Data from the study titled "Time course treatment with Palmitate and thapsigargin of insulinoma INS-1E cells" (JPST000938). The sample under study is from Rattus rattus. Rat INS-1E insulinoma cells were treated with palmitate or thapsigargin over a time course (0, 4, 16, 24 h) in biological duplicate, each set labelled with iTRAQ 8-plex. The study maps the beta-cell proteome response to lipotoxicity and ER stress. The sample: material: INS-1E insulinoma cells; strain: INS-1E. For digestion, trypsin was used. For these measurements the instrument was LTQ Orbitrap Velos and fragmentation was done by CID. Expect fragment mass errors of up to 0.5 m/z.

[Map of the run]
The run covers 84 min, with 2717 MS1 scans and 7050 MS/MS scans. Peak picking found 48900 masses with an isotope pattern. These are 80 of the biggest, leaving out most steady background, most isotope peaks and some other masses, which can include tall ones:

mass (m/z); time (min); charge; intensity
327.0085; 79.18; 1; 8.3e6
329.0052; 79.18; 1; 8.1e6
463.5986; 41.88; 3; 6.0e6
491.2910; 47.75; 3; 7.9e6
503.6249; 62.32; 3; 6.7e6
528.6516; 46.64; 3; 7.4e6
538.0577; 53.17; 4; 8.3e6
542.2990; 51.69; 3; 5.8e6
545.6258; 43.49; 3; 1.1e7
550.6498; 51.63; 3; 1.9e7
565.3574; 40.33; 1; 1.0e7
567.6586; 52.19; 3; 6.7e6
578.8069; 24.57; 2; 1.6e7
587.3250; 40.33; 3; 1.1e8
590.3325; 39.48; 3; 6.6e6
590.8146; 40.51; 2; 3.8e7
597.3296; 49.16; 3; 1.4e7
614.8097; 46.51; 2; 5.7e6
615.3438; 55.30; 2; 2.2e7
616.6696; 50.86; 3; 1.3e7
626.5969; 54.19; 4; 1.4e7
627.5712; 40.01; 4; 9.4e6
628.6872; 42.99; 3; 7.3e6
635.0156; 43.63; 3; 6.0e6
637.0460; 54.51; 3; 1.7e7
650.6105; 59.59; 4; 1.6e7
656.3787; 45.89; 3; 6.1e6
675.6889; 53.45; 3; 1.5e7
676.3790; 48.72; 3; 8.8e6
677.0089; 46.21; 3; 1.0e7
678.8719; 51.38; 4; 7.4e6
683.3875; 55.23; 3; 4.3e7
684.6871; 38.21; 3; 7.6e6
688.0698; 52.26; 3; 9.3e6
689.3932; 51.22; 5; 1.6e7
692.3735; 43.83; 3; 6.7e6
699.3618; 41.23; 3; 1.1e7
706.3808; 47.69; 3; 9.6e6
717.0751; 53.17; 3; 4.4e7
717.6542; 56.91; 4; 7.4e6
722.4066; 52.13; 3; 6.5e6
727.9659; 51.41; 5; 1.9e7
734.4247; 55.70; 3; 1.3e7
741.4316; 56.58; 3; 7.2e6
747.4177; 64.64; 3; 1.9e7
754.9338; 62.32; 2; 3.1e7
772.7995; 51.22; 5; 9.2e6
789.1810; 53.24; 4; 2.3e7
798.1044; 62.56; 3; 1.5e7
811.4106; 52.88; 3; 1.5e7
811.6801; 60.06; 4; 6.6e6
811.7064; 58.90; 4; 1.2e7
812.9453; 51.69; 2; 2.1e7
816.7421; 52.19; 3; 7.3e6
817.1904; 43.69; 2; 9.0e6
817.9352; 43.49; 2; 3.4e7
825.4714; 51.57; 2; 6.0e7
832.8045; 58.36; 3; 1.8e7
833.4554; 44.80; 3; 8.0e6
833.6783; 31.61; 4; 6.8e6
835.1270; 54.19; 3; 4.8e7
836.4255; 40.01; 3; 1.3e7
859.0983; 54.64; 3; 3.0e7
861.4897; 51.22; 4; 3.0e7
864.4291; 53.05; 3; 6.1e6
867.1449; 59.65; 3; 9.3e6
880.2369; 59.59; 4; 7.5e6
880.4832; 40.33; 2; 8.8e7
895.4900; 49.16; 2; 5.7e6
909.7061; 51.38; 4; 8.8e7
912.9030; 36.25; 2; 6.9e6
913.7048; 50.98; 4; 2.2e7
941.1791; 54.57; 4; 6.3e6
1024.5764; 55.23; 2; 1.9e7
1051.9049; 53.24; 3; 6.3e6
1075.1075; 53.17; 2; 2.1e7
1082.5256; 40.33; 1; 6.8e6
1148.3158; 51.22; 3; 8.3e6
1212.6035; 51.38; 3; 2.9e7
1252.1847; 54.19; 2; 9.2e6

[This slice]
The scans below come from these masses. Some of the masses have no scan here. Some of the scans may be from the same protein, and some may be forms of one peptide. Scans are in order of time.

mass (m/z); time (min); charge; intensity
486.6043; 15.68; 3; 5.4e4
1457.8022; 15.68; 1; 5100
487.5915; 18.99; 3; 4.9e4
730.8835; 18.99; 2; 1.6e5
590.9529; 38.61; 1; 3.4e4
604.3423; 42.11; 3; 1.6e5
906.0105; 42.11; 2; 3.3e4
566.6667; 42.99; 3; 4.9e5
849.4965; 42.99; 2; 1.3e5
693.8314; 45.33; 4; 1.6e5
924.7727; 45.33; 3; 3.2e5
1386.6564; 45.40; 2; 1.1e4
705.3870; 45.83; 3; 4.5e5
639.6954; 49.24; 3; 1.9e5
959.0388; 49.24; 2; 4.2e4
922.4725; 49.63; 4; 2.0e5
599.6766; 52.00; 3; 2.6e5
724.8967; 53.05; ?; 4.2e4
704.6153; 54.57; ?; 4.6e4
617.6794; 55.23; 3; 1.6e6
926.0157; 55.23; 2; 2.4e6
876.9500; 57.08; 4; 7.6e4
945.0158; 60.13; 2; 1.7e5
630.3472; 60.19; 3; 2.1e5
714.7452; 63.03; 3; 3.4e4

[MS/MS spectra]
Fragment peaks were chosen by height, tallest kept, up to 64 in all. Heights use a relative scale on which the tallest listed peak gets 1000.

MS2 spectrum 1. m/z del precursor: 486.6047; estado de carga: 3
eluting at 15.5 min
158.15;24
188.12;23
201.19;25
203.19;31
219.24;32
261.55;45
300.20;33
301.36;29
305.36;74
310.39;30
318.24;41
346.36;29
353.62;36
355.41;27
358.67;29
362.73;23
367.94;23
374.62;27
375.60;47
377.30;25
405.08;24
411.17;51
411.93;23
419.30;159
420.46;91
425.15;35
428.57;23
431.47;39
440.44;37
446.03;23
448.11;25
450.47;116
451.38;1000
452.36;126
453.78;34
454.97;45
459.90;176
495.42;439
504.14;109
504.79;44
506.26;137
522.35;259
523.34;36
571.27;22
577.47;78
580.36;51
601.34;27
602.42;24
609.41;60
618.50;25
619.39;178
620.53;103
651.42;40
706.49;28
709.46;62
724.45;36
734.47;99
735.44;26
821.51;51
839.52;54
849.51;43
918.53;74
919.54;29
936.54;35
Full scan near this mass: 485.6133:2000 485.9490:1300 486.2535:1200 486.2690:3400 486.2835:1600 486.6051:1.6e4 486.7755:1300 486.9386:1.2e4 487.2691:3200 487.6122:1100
ID: (itraq8)-NSLDDSAK(itraq8), very likely, 90%
Ion assignments: 451.38: y1, 495.42: b7-H2O^2+, 522.35: y2, 619.39: b3, 459.90: b6-H2O^2+, 419.30: b1, 506.26: b2, 452.36: y1 isotope, 504.14: b7^2+, 734.47: b4, 609.41: y3, 839.52: y5, 849.51: b5, 724.45: y4, 523.34: y2 isotope, 936.54: b6, 601.34: b3-H2O, 735.44: b4 isotope, 362.73: y4^2+

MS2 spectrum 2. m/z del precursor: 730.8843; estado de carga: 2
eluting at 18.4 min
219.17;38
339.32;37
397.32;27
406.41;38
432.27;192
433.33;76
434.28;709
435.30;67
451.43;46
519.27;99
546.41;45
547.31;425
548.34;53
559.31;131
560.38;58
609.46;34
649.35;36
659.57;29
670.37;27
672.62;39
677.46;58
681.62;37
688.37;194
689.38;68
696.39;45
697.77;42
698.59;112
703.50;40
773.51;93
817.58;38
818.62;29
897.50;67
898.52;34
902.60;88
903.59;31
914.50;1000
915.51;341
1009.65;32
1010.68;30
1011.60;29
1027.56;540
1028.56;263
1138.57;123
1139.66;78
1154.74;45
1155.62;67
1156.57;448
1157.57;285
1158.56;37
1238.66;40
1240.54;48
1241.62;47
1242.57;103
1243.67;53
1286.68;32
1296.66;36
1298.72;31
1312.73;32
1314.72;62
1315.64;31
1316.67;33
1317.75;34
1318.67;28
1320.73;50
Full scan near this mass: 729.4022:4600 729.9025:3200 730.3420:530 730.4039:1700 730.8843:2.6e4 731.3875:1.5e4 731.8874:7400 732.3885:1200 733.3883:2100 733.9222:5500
ID: (itraq8)-ELPEEQQQR, near certain, 99%
Ion assignments: 914.50: y7, 434.28: b1, 1027.56: y8, 547.31: b2, 915.51: y7 isotope, 1028.56: y8 isotope, 688.37: y5, 559.31: y4, 519.27: a2, 773.51: b4, 902.60: b5, 689.38: y5 isotope, 435.30: b1 isotope, 897.50: y7-NH3, 560.38: y4 isotope, 548.34: b2 isotope, 406.41: a1, 898.52: y7-NH3 isotope, 1286.68: b8, 903.59: b5 isotope, 670.37: y5-H2O

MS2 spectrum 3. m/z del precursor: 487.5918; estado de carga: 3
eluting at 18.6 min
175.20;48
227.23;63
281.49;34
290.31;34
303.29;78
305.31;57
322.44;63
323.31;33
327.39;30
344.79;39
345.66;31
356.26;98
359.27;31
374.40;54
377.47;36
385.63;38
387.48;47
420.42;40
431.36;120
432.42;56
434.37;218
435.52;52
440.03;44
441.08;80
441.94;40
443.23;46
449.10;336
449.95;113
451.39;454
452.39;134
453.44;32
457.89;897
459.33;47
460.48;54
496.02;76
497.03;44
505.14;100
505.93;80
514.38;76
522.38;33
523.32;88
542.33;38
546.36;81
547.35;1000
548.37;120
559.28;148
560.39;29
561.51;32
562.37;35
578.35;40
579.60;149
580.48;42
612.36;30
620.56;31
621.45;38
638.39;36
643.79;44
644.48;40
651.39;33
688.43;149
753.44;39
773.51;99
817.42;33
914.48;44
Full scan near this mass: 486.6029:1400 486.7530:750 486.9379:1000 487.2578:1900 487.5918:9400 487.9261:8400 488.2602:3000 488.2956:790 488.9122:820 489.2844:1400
The same neutral mass as scan 2, in a different charge state and at about the same time. Recurring here: that scan's b1, b2, b4, y4, y5 and y7.
ID: (itraq8)-ELPEEQQQR, near certain, 99%
Ion assignments: 547.35: b2, 457.89: y7^2+, 434.37: b1, 688.43: y5, 559.28: y4, 548.37: b2 isotope, 431.36: y3, 773.51: b4, 303.29: y2, 514.38: y8^2+, 435.52: b1 isotope, 175.20: y1, 914.48: y7, 644.48: b3, 344.79: y5^2+, 817.42: y6, 560.39: y4 isotope

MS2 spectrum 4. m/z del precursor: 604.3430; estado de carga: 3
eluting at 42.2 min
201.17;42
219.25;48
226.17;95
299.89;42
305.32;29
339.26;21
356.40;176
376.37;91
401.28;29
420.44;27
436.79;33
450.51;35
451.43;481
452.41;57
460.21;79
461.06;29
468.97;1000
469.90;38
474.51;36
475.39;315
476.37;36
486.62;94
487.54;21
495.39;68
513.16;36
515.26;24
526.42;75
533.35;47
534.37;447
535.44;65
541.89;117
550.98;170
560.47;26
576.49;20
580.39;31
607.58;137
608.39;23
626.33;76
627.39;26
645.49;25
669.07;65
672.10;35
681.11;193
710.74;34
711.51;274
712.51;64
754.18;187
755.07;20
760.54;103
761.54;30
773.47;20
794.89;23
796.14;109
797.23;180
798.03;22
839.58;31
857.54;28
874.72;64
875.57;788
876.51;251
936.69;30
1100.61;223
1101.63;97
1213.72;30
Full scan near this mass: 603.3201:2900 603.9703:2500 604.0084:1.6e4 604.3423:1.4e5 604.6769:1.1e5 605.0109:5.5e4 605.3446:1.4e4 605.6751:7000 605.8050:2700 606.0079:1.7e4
ID: (itraq8)-AVLGDDPQLM(ox)K(itraq8), near certain, 99%
Ion assignments: 468.97: y5^2+, 875.57: b6, 451.43: y1, 475.39: b2, 711.51: y3, 876.51: b6 isotope, 1100.61: b8, 681.11: b10^2+, 356.40: y3^2+, 550.98: b8^2+, 607.58: b9^2+, 541.89: b8-H2O^2+, 760.54: b5, 1101.63: b8 isotope, 226.17: y1^2+, 486.62: b7^2+, 376.37: b1, 526.42: y6^2+, 669.07: y9^2+, 712.51: y3 isotope, 452.41: y1 isotope, 299.89: y2^2+, 476.37: b2 isotope, 580.39: y2-H2O, 839.58: y4, 761.54: b5 isotope, 1213.72: b9, 936.69: y5, 857.54: b6-H2O, 420.44: y4^2+, 560.47: a3, 645.49: b4

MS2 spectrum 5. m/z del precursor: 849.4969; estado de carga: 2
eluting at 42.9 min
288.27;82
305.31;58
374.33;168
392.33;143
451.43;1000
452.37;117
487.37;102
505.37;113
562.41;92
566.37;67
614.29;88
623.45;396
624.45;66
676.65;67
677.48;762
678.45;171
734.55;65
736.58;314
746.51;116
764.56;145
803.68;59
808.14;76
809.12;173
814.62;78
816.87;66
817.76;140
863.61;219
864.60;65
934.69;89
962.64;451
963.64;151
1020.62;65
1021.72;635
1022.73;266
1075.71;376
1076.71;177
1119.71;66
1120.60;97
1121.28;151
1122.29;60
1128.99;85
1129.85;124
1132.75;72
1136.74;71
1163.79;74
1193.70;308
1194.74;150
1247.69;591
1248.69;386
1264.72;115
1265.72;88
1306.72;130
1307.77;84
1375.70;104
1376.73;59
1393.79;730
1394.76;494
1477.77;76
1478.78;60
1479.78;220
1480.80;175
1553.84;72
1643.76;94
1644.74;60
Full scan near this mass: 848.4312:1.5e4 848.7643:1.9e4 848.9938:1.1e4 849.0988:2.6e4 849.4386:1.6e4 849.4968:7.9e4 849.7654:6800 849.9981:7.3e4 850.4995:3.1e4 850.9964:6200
ID: (itraq8)-SIGDSVVIGDK(itraq8), near certain, 99%
Ion assignments: 451.43: y1, 677.48: b4, 1021.72: y7, 1247.69: b10, 962.64: b7, 623.45: y3, 1248.69: b10 isotope, 1075.71: b8, 736.58: y4, 1193.70: y9, 1022.73: y7 isotope, 863.61: b6, 1076.71: b8 isotope, 678.45: b4 isotope, 963.64: b7 isotope, 1194.74: y9 isotope, 764.56: b5, 392.33: b1, 1306.72: y10, 452.37: y1 isotope, 746.51: b5-H2O, 505.37: b2, 487.37: b2-H2O, 562.41: b3, 934.69: y6, 1307.77: y10 isotope, 1132.75: b9, 1136.74: y8, 566.37: y2, 1119.71: y8-NH3, 624.45: y3 isotope, 864.60: b6 isotope

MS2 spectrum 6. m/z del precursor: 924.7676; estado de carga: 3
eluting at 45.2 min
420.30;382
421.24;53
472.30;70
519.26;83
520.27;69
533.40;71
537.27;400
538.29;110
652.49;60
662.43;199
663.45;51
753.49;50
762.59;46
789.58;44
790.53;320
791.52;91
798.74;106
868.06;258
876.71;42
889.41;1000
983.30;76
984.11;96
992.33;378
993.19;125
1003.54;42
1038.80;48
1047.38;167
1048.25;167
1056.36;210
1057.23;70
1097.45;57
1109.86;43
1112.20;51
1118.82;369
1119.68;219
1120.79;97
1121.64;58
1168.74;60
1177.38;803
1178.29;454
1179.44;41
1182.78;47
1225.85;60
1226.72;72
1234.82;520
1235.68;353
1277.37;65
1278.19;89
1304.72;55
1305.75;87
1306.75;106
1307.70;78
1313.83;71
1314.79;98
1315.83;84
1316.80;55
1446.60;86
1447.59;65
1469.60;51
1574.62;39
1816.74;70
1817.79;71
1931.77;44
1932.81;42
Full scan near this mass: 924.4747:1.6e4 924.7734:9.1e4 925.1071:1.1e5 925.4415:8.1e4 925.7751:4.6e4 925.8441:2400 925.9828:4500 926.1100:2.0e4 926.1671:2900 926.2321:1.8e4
ID: (itraq8)-DLEQPPYRYESSSYTDQFSR, near certain, 99%
Ion assignments: 1177.38: y19^2+ or y10, 537.27: y4, 420.30: b1, 992.33: y16^2+, 1118.82: b16^2+, 790.53: b4, 1056.36: y17^2+, 662.43: b3, 1047.38: y17-H2O^2+ or y17-NH3^2+, 538.29: y4 isotope, 798.74: b10^2+, 1306.75: y11, 791.52: b4 isotope, 519.26: y4-H2O, 1307.70: y11 isotope, 533.40: b2, 421.24: b1 isotope, 663.45: b3 isotope, 1469.60: y12, 753.49: y6, 1182.78: b17^2+, 789.58: b10-H2O^2+, 1003.54: y8, 876.71: b12-H2O^2+

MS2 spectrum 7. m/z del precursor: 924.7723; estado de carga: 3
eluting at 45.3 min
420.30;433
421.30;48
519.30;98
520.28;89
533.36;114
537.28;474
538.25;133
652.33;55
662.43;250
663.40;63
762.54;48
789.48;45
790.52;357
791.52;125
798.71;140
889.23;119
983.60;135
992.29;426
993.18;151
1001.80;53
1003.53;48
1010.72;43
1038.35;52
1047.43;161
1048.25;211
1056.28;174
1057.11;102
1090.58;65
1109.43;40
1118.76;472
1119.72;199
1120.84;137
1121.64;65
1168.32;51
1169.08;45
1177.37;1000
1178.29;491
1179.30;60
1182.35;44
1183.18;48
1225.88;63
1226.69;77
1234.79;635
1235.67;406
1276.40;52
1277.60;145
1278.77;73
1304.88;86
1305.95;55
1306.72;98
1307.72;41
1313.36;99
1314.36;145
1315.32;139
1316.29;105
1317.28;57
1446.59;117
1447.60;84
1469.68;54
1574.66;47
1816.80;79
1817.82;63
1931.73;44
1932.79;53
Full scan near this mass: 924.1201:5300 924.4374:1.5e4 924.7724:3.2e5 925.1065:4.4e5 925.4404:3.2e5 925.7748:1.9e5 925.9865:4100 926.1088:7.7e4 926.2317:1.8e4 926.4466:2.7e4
Same precursor as scan 6 and at about the same time. Shared peaks include scan 6's b10^2+, b16^2+, y4, y8, y11, y12, y16^2+ and y17^2+.
ID: (itraq8)-DLEQPPYRYESSSYTDQFSR, near certain, 99%
Ion assignments: 1177.37: y19^2+, 537.28: y4, 1118.76: b16^2+, 420.30: b1, 992.29: y16^2+, 790.52: b4, 662.43: b3, 1056.28: y17^2+, 1047.43: y17-NH3^2+ or y17-H2O^2+, 798.71: b10^2+, 538.25: y4 isotope, 791.52: b4 isotope, 533.36: b2, 1306.72: y11, 519.30: y4-H2O, 1090.58: y9, 663.40: b3 isotope, 652.33: y5, 1469.68: y12, 1168.32: y19-H2O^2+, 762.54: a4, 1003.53: y8, 421.30: b1 isotope, 789.48: b10-H2O^2+, 1010.72: b14^2+, 1307.72: y11 isotope

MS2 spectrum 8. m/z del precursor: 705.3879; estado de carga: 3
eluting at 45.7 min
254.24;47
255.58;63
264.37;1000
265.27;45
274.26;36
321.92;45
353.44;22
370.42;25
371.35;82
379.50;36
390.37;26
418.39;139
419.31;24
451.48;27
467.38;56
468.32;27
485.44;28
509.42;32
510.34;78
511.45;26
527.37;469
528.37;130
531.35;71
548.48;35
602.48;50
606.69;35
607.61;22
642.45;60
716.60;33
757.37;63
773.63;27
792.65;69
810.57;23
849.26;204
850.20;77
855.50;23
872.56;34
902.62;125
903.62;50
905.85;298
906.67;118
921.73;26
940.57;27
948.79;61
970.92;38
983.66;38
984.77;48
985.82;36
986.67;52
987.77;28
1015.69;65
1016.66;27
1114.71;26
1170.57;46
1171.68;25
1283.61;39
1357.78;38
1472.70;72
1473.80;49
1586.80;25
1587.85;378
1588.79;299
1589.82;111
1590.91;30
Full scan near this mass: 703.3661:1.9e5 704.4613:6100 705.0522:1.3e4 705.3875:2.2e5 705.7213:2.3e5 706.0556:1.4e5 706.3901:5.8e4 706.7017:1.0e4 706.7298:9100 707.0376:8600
ID: (itraq8)-ILANGEIVQDDDPRVR, near certain, 99%
Ion assignments: 264.37: y4^2+, 527.37: y4, 1587.85: b12, 1588.79: b12 isotope, 849.26: y15^2+, 418.39: b1, 528.37: y4 isotope, 902.62: b6, 510.34: y4-NH3, 1472.70: b11, 531.35: b2, 792.65: y14^2+, 1015.69: b7, 757.37: y6, 642.45: y5, 602.48: b3, 903.62: b6 isotope, 1473.80: b11 isotope, 321.92: y5^2+, 1357.78: b10, 274.26: y2, 872.56: y7, 716.60: b4, 509.42: y4-H2O, 1016.66: b7 isotope, 773.63: b5, 511.45: y4-NH3 isotope, 1114.71: b8, 390.37: a1, 419.31: b1 isotope, 855.50: y7-NH3

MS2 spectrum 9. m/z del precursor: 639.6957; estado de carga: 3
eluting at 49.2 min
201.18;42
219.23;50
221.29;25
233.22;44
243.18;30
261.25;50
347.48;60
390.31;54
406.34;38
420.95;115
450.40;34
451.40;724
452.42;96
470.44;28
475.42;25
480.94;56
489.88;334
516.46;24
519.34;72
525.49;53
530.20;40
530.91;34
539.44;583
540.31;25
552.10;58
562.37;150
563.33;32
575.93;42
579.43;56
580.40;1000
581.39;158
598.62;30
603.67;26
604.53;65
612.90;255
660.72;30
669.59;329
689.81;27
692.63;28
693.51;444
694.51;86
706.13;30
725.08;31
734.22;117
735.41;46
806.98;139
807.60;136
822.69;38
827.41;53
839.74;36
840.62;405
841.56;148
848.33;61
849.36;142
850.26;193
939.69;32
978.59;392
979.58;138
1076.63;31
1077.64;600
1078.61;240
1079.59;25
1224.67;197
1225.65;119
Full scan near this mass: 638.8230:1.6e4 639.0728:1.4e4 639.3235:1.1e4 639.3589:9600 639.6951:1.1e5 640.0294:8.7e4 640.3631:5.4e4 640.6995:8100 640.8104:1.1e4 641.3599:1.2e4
ID: (itraq8)-TLDTNEVFLEK(itraq8), near certain, 99%
Ion assignments: 580.40: y2, 451.40: y1, 1077.64: b7, 539.44: b7^2+, 693.51: y3, 840.62: y4, 978.59: b6, 489.88: b6^2+, 669.59: b9^2+, 612.90: b8^2+, 1078.61: b7 isotope, 1224.67: b8, 581.39: y2 isotope, 562.37: y2-H2O, 841.56: y4 isotope, 979.58: b6 isotope, 1225.65: b8 isotope, 734.22: b10^2+, 420.95: y4^2+, 452.42: y1 isotope, 694.51: y3 isotope, 519.34: b2, 347.48: y3^2+, 480.94: b6-H2O^2+, 406.34: b1, 563.33: y2-H2O isotope, 939.69: y5, 725.08: b10-H2O^2+, 470.44: y5^2+

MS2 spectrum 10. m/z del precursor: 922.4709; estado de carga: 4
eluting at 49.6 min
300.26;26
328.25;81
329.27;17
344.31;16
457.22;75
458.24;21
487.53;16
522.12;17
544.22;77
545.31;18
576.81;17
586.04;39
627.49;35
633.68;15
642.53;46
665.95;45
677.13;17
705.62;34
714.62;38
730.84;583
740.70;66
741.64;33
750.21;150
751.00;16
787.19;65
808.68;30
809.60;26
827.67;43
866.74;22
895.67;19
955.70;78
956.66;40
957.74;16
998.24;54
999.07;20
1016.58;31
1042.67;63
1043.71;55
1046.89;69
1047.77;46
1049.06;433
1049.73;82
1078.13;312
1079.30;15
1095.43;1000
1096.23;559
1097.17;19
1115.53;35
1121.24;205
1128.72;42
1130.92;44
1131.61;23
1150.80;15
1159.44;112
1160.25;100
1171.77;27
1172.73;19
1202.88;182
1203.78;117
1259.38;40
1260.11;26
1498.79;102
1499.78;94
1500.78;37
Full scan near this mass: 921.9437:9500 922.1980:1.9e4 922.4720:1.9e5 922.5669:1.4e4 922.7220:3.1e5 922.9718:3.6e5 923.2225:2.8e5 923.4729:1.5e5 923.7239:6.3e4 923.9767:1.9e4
ID: (ac)-ADVESPPK(itraq8)LSGAPPPPEGVGGGHC(cam)SEISTELIR, near certain, 99%
Ion assignments: 1095.43: y21^2+, 730.84: y21^3+, 1202.88: y24^2+, 750.21: b12^2+, 1159.44: y23^2+, 1498.79: b12, 1499.78: b12 isotope, 328.25: b3, 544.22: b5, 457.22: b4, 998.24: y19^2+, 642.53: b9^2+, 1259.38: y25^2+, 586.04: b8^2+, 714.62: b11^2+, 300.26: a3, 458.24: b4 isotope, 545.31: b5 isotope

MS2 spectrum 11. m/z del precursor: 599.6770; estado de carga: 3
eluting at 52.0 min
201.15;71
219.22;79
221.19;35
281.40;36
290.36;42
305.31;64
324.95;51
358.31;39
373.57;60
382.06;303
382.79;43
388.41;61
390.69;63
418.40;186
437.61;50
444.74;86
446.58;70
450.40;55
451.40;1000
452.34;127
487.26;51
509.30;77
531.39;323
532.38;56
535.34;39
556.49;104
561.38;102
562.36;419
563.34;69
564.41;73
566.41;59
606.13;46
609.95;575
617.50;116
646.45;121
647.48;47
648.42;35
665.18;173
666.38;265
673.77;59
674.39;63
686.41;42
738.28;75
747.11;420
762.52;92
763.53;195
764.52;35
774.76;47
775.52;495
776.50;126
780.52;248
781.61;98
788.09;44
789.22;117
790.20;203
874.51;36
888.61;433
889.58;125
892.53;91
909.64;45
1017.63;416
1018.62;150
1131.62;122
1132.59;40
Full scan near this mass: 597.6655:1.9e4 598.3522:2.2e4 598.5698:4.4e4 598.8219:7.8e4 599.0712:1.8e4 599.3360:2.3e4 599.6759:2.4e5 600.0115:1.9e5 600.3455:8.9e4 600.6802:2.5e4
ID: (itraq8)-LIDELENSQK(itraq8), near certain, 99%
Ion assignments: 451.40: y1, 609.95: b8^2+, 775.52: b4, 888.61: b5, 562.36: y2-NH3, 1017.63: b6, 531.39: b2, 666.38: y3, 780.52: y4, 763.53: y4-NH3, 418.40: b1, 665.18: b9-H2O^2+, 1018.62: b6 isotope, 452.34: y1 isotope, 776.50: b4 isotope, 889.58: b5 isotope, 1131.62: b7, 646.45: b3, 561.38: y2-H2O, 781.61: y4 isotope, 762.52: y4-H2O, 892.53: y5-NH3, 444.74: b5^2+, 509.30: b6^2+, 563.34: y2-NH3 isotope, 566.41: b7^2+, 532.38: b2 isotope, 647.48: b3 isotope, 909.64: y5, 290.36: y2^2+, 1132.59: b7 isotope, 764.52: y4-NH3 isotope

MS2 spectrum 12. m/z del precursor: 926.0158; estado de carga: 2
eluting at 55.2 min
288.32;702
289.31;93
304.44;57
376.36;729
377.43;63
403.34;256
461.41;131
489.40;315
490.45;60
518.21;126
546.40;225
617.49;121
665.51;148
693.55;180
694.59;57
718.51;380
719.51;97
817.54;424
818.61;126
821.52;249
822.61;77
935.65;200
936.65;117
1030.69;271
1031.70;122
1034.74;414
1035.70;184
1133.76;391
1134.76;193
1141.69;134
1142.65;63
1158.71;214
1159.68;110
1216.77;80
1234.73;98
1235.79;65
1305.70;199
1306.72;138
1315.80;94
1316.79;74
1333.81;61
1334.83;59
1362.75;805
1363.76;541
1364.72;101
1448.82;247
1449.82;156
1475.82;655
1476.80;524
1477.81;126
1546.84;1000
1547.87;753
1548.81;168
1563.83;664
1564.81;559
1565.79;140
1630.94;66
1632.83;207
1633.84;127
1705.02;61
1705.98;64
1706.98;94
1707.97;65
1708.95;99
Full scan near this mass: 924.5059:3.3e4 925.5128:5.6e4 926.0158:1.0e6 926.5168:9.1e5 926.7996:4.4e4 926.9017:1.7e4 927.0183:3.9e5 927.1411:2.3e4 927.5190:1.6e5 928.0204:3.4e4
ID: (itraq8)-ALGFQNVVTVDDLR, near certain, 99%
Ion assignments: 1362.75: y12, 376.36: b1, 288.32: y2, 1563.83: b12, 1475.82: y13, 1564.81: b12 isotope, 1363.76: y12 isotope, 1476.80: y13 isotope, 817.54: y7, 1034.74: b7, 1133.76: b8, 718.51: y6, 489.40: b2, 1030.69: y9, 403.34: y3, 821.52: b5, 1448.82: b11, 546.40: b3, 1158.71: y10, 935.65: b6, 1305.70: y11, 1134.76: b8 isotope, 1035.70: b7 isotope, 693.55: b4, 1449.82: b11 isotope, 665.51: a4, 1306.72: y11 isotope, 1141.69: y10-NH3, 461.41: a2, 818.61: y7 isotope, 518.21: y4, 1031.70: y9 isotope, 617.49: y5, 936.65: b6 isotope, 1159.68: y10 isotope, 1234.73: b9, 719.51: y6 isotope, 1315.80: b10-H2O, 1216.77: b9-H2O, 822.61: b5 isotope, 1235.79: b9 isotope, 1142.65: y10-NH3 isotope, 377.43: b1 isotope, 1333.81: b10, 490.45: b2 isotope, 1334.83: b10 isotope, 694.59: b4 isotope

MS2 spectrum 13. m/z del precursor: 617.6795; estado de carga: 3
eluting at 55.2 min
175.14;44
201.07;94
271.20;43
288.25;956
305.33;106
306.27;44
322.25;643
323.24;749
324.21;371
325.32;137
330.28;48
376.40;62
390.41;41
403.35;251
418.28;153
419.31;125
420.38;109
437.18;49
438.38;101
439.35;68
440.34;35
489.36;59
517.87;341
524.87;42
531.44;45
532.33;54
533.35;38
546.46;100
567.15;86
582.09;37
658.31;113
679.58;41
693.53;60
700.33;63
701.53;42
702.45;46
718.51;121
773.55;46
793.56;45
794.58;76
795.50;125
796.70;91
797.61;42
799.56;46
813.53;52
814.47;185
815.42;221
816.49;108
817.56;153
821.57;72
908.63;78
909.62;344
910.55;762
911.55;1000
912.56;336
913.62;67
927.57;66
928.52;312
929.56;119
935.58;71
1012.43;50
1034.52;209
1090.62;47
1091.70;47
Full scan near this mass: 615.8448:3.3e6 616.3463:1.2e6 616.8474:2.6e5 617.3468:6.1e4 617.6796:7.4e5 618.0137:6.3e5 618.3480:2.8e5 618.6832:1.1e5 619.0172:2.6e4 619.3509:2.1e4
Same neutral mass as scan 12, at another charge and at about the same time. Shared peaks include that scan's b4, b5, b6, b7, y2, y3, y6 and y7.
ID: (itraq8)-ALGFQNVVTVDDLR, near certain, 99%
Ion assignments: 288.25: y2, 517.87: b7^2+, 403.35: y3, 1034.52: b7, 817.56: y7, 718.51: y6, 546.46: b3, 821.57: b5, 935.58: b6, 376.40: b1, 693.53: b4, 489.36: b2, 773.55: b12-H2O^2+, 175.14: y1, 271.20: y2-NH3

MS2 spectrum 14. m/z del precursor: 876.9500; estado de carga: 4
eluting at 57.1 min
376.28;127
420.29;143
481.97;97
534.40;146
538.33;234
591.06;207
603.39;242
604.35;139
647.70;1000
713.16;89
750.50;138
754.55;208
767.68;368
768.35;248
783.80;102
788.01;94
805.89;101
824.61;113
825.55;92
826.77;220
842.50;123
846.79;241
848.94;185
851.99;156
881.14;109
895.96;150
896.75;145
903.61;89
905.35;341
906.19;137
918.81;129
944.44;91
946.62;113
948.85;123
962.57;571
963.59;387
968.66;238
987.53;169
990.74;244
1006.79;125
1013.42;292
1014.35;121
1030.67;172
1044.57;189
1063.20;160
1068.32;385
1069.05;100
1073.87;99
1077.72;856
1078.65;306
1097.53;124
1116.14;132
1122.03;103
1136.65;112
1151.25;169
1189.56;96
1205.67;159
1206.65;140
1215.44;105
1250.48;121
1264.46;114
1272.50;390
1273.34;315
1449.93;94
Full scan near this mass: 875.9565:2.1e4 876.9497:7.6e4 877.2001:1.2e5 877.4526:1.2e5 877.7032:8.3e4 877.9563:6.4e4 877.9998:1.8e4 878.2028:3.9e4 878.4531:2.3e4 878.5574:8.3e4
ID: (itraq8)-K(itraq8)ASGDLLPW(diox)TVSEQFQDPDFGGLSGGR, likely, 80%; something unlisted, long shot, 20%
Ion assignments: 647.70: b7^2+, 1077.72: y11, 962.57: y10, 1272.50: b17^2+, 963.59: y10 isotope, 1068.32: b14-H2O^2+, 905.35: b11^2+, 1078.65: y11 isotope, 1013.42: b13^2+, 603.39: y7, 591.06: b6^2+, 848.94: y16^2+, 1205.67: y12, 534.40: b5^2+, 1206.65: y12 isotope, 750.50: y8, 376.28: y4, 948.85: b12^2+ or y18^2+, 481.97: y10^2+, 944.44: y10-H2O

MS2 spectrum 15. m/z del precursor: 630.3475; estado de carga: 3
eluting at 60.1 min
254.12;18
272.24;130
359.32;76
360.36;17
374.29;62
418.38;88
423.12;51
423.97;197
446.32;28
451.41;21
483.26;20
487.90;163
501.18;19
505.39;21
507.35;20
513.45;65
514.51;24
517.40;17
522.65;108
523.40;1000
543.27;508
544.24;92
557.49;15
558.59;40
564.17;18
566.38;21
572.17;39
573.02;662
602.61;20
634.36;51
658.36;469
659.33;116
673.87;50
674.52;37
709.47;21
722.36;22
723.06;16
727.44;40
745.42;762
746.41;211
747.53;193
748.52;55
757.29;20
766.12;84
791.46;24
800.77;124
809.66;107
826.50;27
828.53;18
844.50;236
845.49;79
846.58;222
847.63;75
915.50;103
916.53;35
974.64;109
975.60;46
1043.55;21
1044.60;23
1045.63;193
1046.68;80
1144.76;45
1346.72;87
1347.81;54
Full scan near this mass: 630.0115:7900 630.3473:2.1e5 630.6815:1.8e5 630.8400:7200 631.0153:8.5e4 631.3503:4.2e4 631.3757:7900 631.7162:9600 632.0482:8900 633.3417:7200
ID: (itraq8)-LSELVQAVSDPSSPR, near certain, 99%
Ion assignments: 523.40: b7^2+, 745.42: y7, 573.02: b8^2+, 543.27: y5, 658.36: y6, 844.50: y8, 846.58: b5, 746.41: y7 isotope, 423.97: b5^2+, 1045.63: b7, 487.90: b6^2+, 272.24: y2, 800.77: b13-H2O^2+, 659.33: y6 isotope, 974.64: b6, 522.65: y10^2+, 809.66: b13^2+, 915.50: y9, 544.24: y5 isotope, 418.38: b1, 1346.72: b10, 766.12: b12^2+, 1046.68: b7 isotope, 845.49: y8 isotope, 359.32: y3, 847.63: b5 isotope, 513.45: y10-H2O^2+, 1347.81: b10 isotope, 634.36: b3, 673.87: b10^2+, 975.60: b6 isotope, 1144.76: b8, 916.53: y9 isotope, 446.32: y4, 826.50: y8-H2O, 722.36: b11^2+, 1043.55: y10, 505.39: b2, 360.36: y3 isotope

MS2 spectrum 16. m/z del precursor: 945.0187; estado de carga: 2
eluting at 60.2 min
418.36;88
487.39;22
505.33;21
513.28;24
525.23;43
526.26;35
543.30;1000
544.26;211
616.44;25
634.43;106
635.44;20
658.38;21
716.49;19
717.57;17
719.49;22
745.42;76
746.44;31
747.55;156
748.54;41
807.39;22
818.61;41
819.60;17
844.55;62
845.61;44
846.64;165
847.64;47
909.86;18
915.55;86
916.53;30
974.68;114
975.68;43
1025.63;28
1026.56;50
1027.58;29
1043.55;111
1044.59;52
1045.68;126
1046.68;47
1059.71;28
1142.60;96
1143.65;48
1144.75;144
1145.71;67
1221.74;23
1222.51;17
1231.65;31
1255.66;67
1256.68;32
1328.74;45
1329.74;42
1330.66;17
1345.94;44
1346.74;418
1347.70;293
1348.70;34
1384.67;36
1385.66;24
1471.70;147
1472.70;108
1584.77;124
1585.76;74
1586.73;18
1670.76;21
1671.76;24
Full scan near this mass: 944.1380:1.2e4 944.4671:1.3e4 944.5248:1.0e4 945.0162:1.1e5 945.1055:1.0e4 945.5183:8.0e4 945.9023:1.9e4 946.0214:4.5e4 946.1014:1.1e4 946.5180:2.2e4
Same neutral mass as scan 15, at another charge and at about the same time. Shared peaks include that scan's b8, b10, y5, y6, y7, y8, y9 and y10.
ID: (itraq8)-LSELVQAVSDPSSPR, near certain, 99%
Ion assignments: 543.30: y5, 1346.74: b10, 1347.70: b10 isotope, 544.26: y5 isotope, 846.64: b5, 747.55: b4, 1471.70: y14, 1144.75: b8, 1045.68: b7, 974.68: b6, 1043.55: y10, 1472.70: y14 isotope, 634.43: b3, 1142.60: y11, 418.36: b1, 915.55: y9, 745.42: y7, 1145.71: b8 isotope, 1255.66: y12, 844.55: y8, 1044.59: y10 isotope, 1026.56: y10-NH3, 1143.65: y11 isotope, 847.64: b5 isotope, 1046.68: b7 isotope, 1328.74: b10-H2O, 845.61: y8 isotope, 975.68: b6 isotope, 748.54: b4 isotope, 818.61: a5, 1384.67: y13, 1256.68: y12 isotope, 1231.65: b9, 746.44: y7 isotope, 916.53: y9 isotope, 1025.63: y10-H2O, 616.44: b3-H2O, 1385.66: y13 isotope, 719.49: a4, 487.39: b2-H2O, 505.33: b2, 658.38: y6, 635.44: b3 isotope

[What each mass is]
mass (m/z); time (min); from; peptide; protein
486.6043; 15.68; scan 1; (itraq8)-NSLDDSAK(itraq8); Spcs2
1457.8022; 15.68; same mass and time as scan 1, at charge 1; (itraq8)-NSLDDSAK(itraq8); Spcs2
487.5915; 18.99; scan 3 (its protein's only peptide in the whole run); (itraq8)-ELPEEQQQR; Ppp6r1 (rests on one peptide)
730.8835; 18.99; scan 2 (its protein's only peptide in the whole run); (itraq8)-ELPEEQQQR; Ppp6r1 (rests on one peptide)
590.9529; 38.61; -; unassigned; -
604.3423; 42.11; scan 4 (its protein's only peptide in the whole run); (itraq8)-AVLGDDPQLM(ox)K(itraq8); Taf6l (rests on one peptide)
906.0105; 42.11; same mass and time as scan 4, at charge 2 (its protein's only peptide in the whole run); (itraq8)-AVLGDDPQLM(ox)K(itraq8); Taf6l (rests on one peptide)
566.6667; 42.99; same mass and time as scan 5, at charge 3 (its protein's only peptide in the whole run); (itraq8)-SIGDSVVIGDK(itraq8); Itpr1 (rests on one peptide)
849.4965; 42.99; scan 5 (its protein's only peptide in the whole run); (itraq8)-SIGDSVVIGDK(itraq8); Itpr1 (rests on one peptide)
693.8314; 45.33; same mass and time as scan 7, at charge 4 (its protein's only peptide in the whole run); (itraq8)-DLEQPPYRYESSSYTDQFSR; Tjp1 (rests on one peptide)
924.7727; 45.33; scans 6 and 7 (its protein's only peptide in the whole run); (itraq8)-DLEQPPYRYESSSYTDQFSR; Tjp1 (rests on one peptide)
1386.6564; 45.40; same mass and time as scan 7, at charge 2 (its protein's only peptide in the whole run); (itraq8)-DLEQPPYRYESSSYTDQFSR; Tjp1 (rests on one peptide)
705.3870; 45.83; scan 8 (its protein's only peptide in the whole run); (itraq8)-ILANGEIVQDDDPRVR; Fam241b (rests on one peptide)
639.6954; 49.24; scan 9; (itraq8)-TLDTNEVFLEK(itraq8); Pde4dip
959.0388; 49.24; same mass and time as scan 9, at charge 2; (itraq8)-TLDTNEVFLEK(itraq8); Pde4dip
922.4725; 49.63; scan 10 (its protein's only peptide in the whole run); (ac)-ADVESPPK(itraq8)LSGAPPPPEGVGGGHC(cam)SEISTELIR; Cog4 (rests on one peptide)
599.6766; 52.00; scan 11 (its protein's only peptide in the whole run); (itraq8)-LIDELENSQK(itraq8); Kif21a (rests on one peptide)
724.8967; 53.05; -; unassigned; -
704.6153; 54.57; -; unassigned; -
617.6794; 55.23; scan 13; (itraq8)-ALGFQNVVTVDDLR; Hdhd5
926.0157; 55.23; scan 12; (itraq8)-ALGFQNVVTVDDLR; Hdhd5
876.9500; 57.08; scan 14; (itraq8)-K(itraq8)ASGDLLPW(diox)TVSEQFQDPDFGGLSGGR (uncertain); Nat10, if the peptide is right
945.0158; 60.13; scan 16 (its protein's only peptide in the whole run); (itraq8)-LSELVQAVSDPSSPR; Tpp1 (rests on one peptide)
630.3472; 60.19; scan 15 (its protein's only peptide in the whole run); (itraq8)-LSELVQAVSDPSSPR; Tpp1 (rests on one peptide)
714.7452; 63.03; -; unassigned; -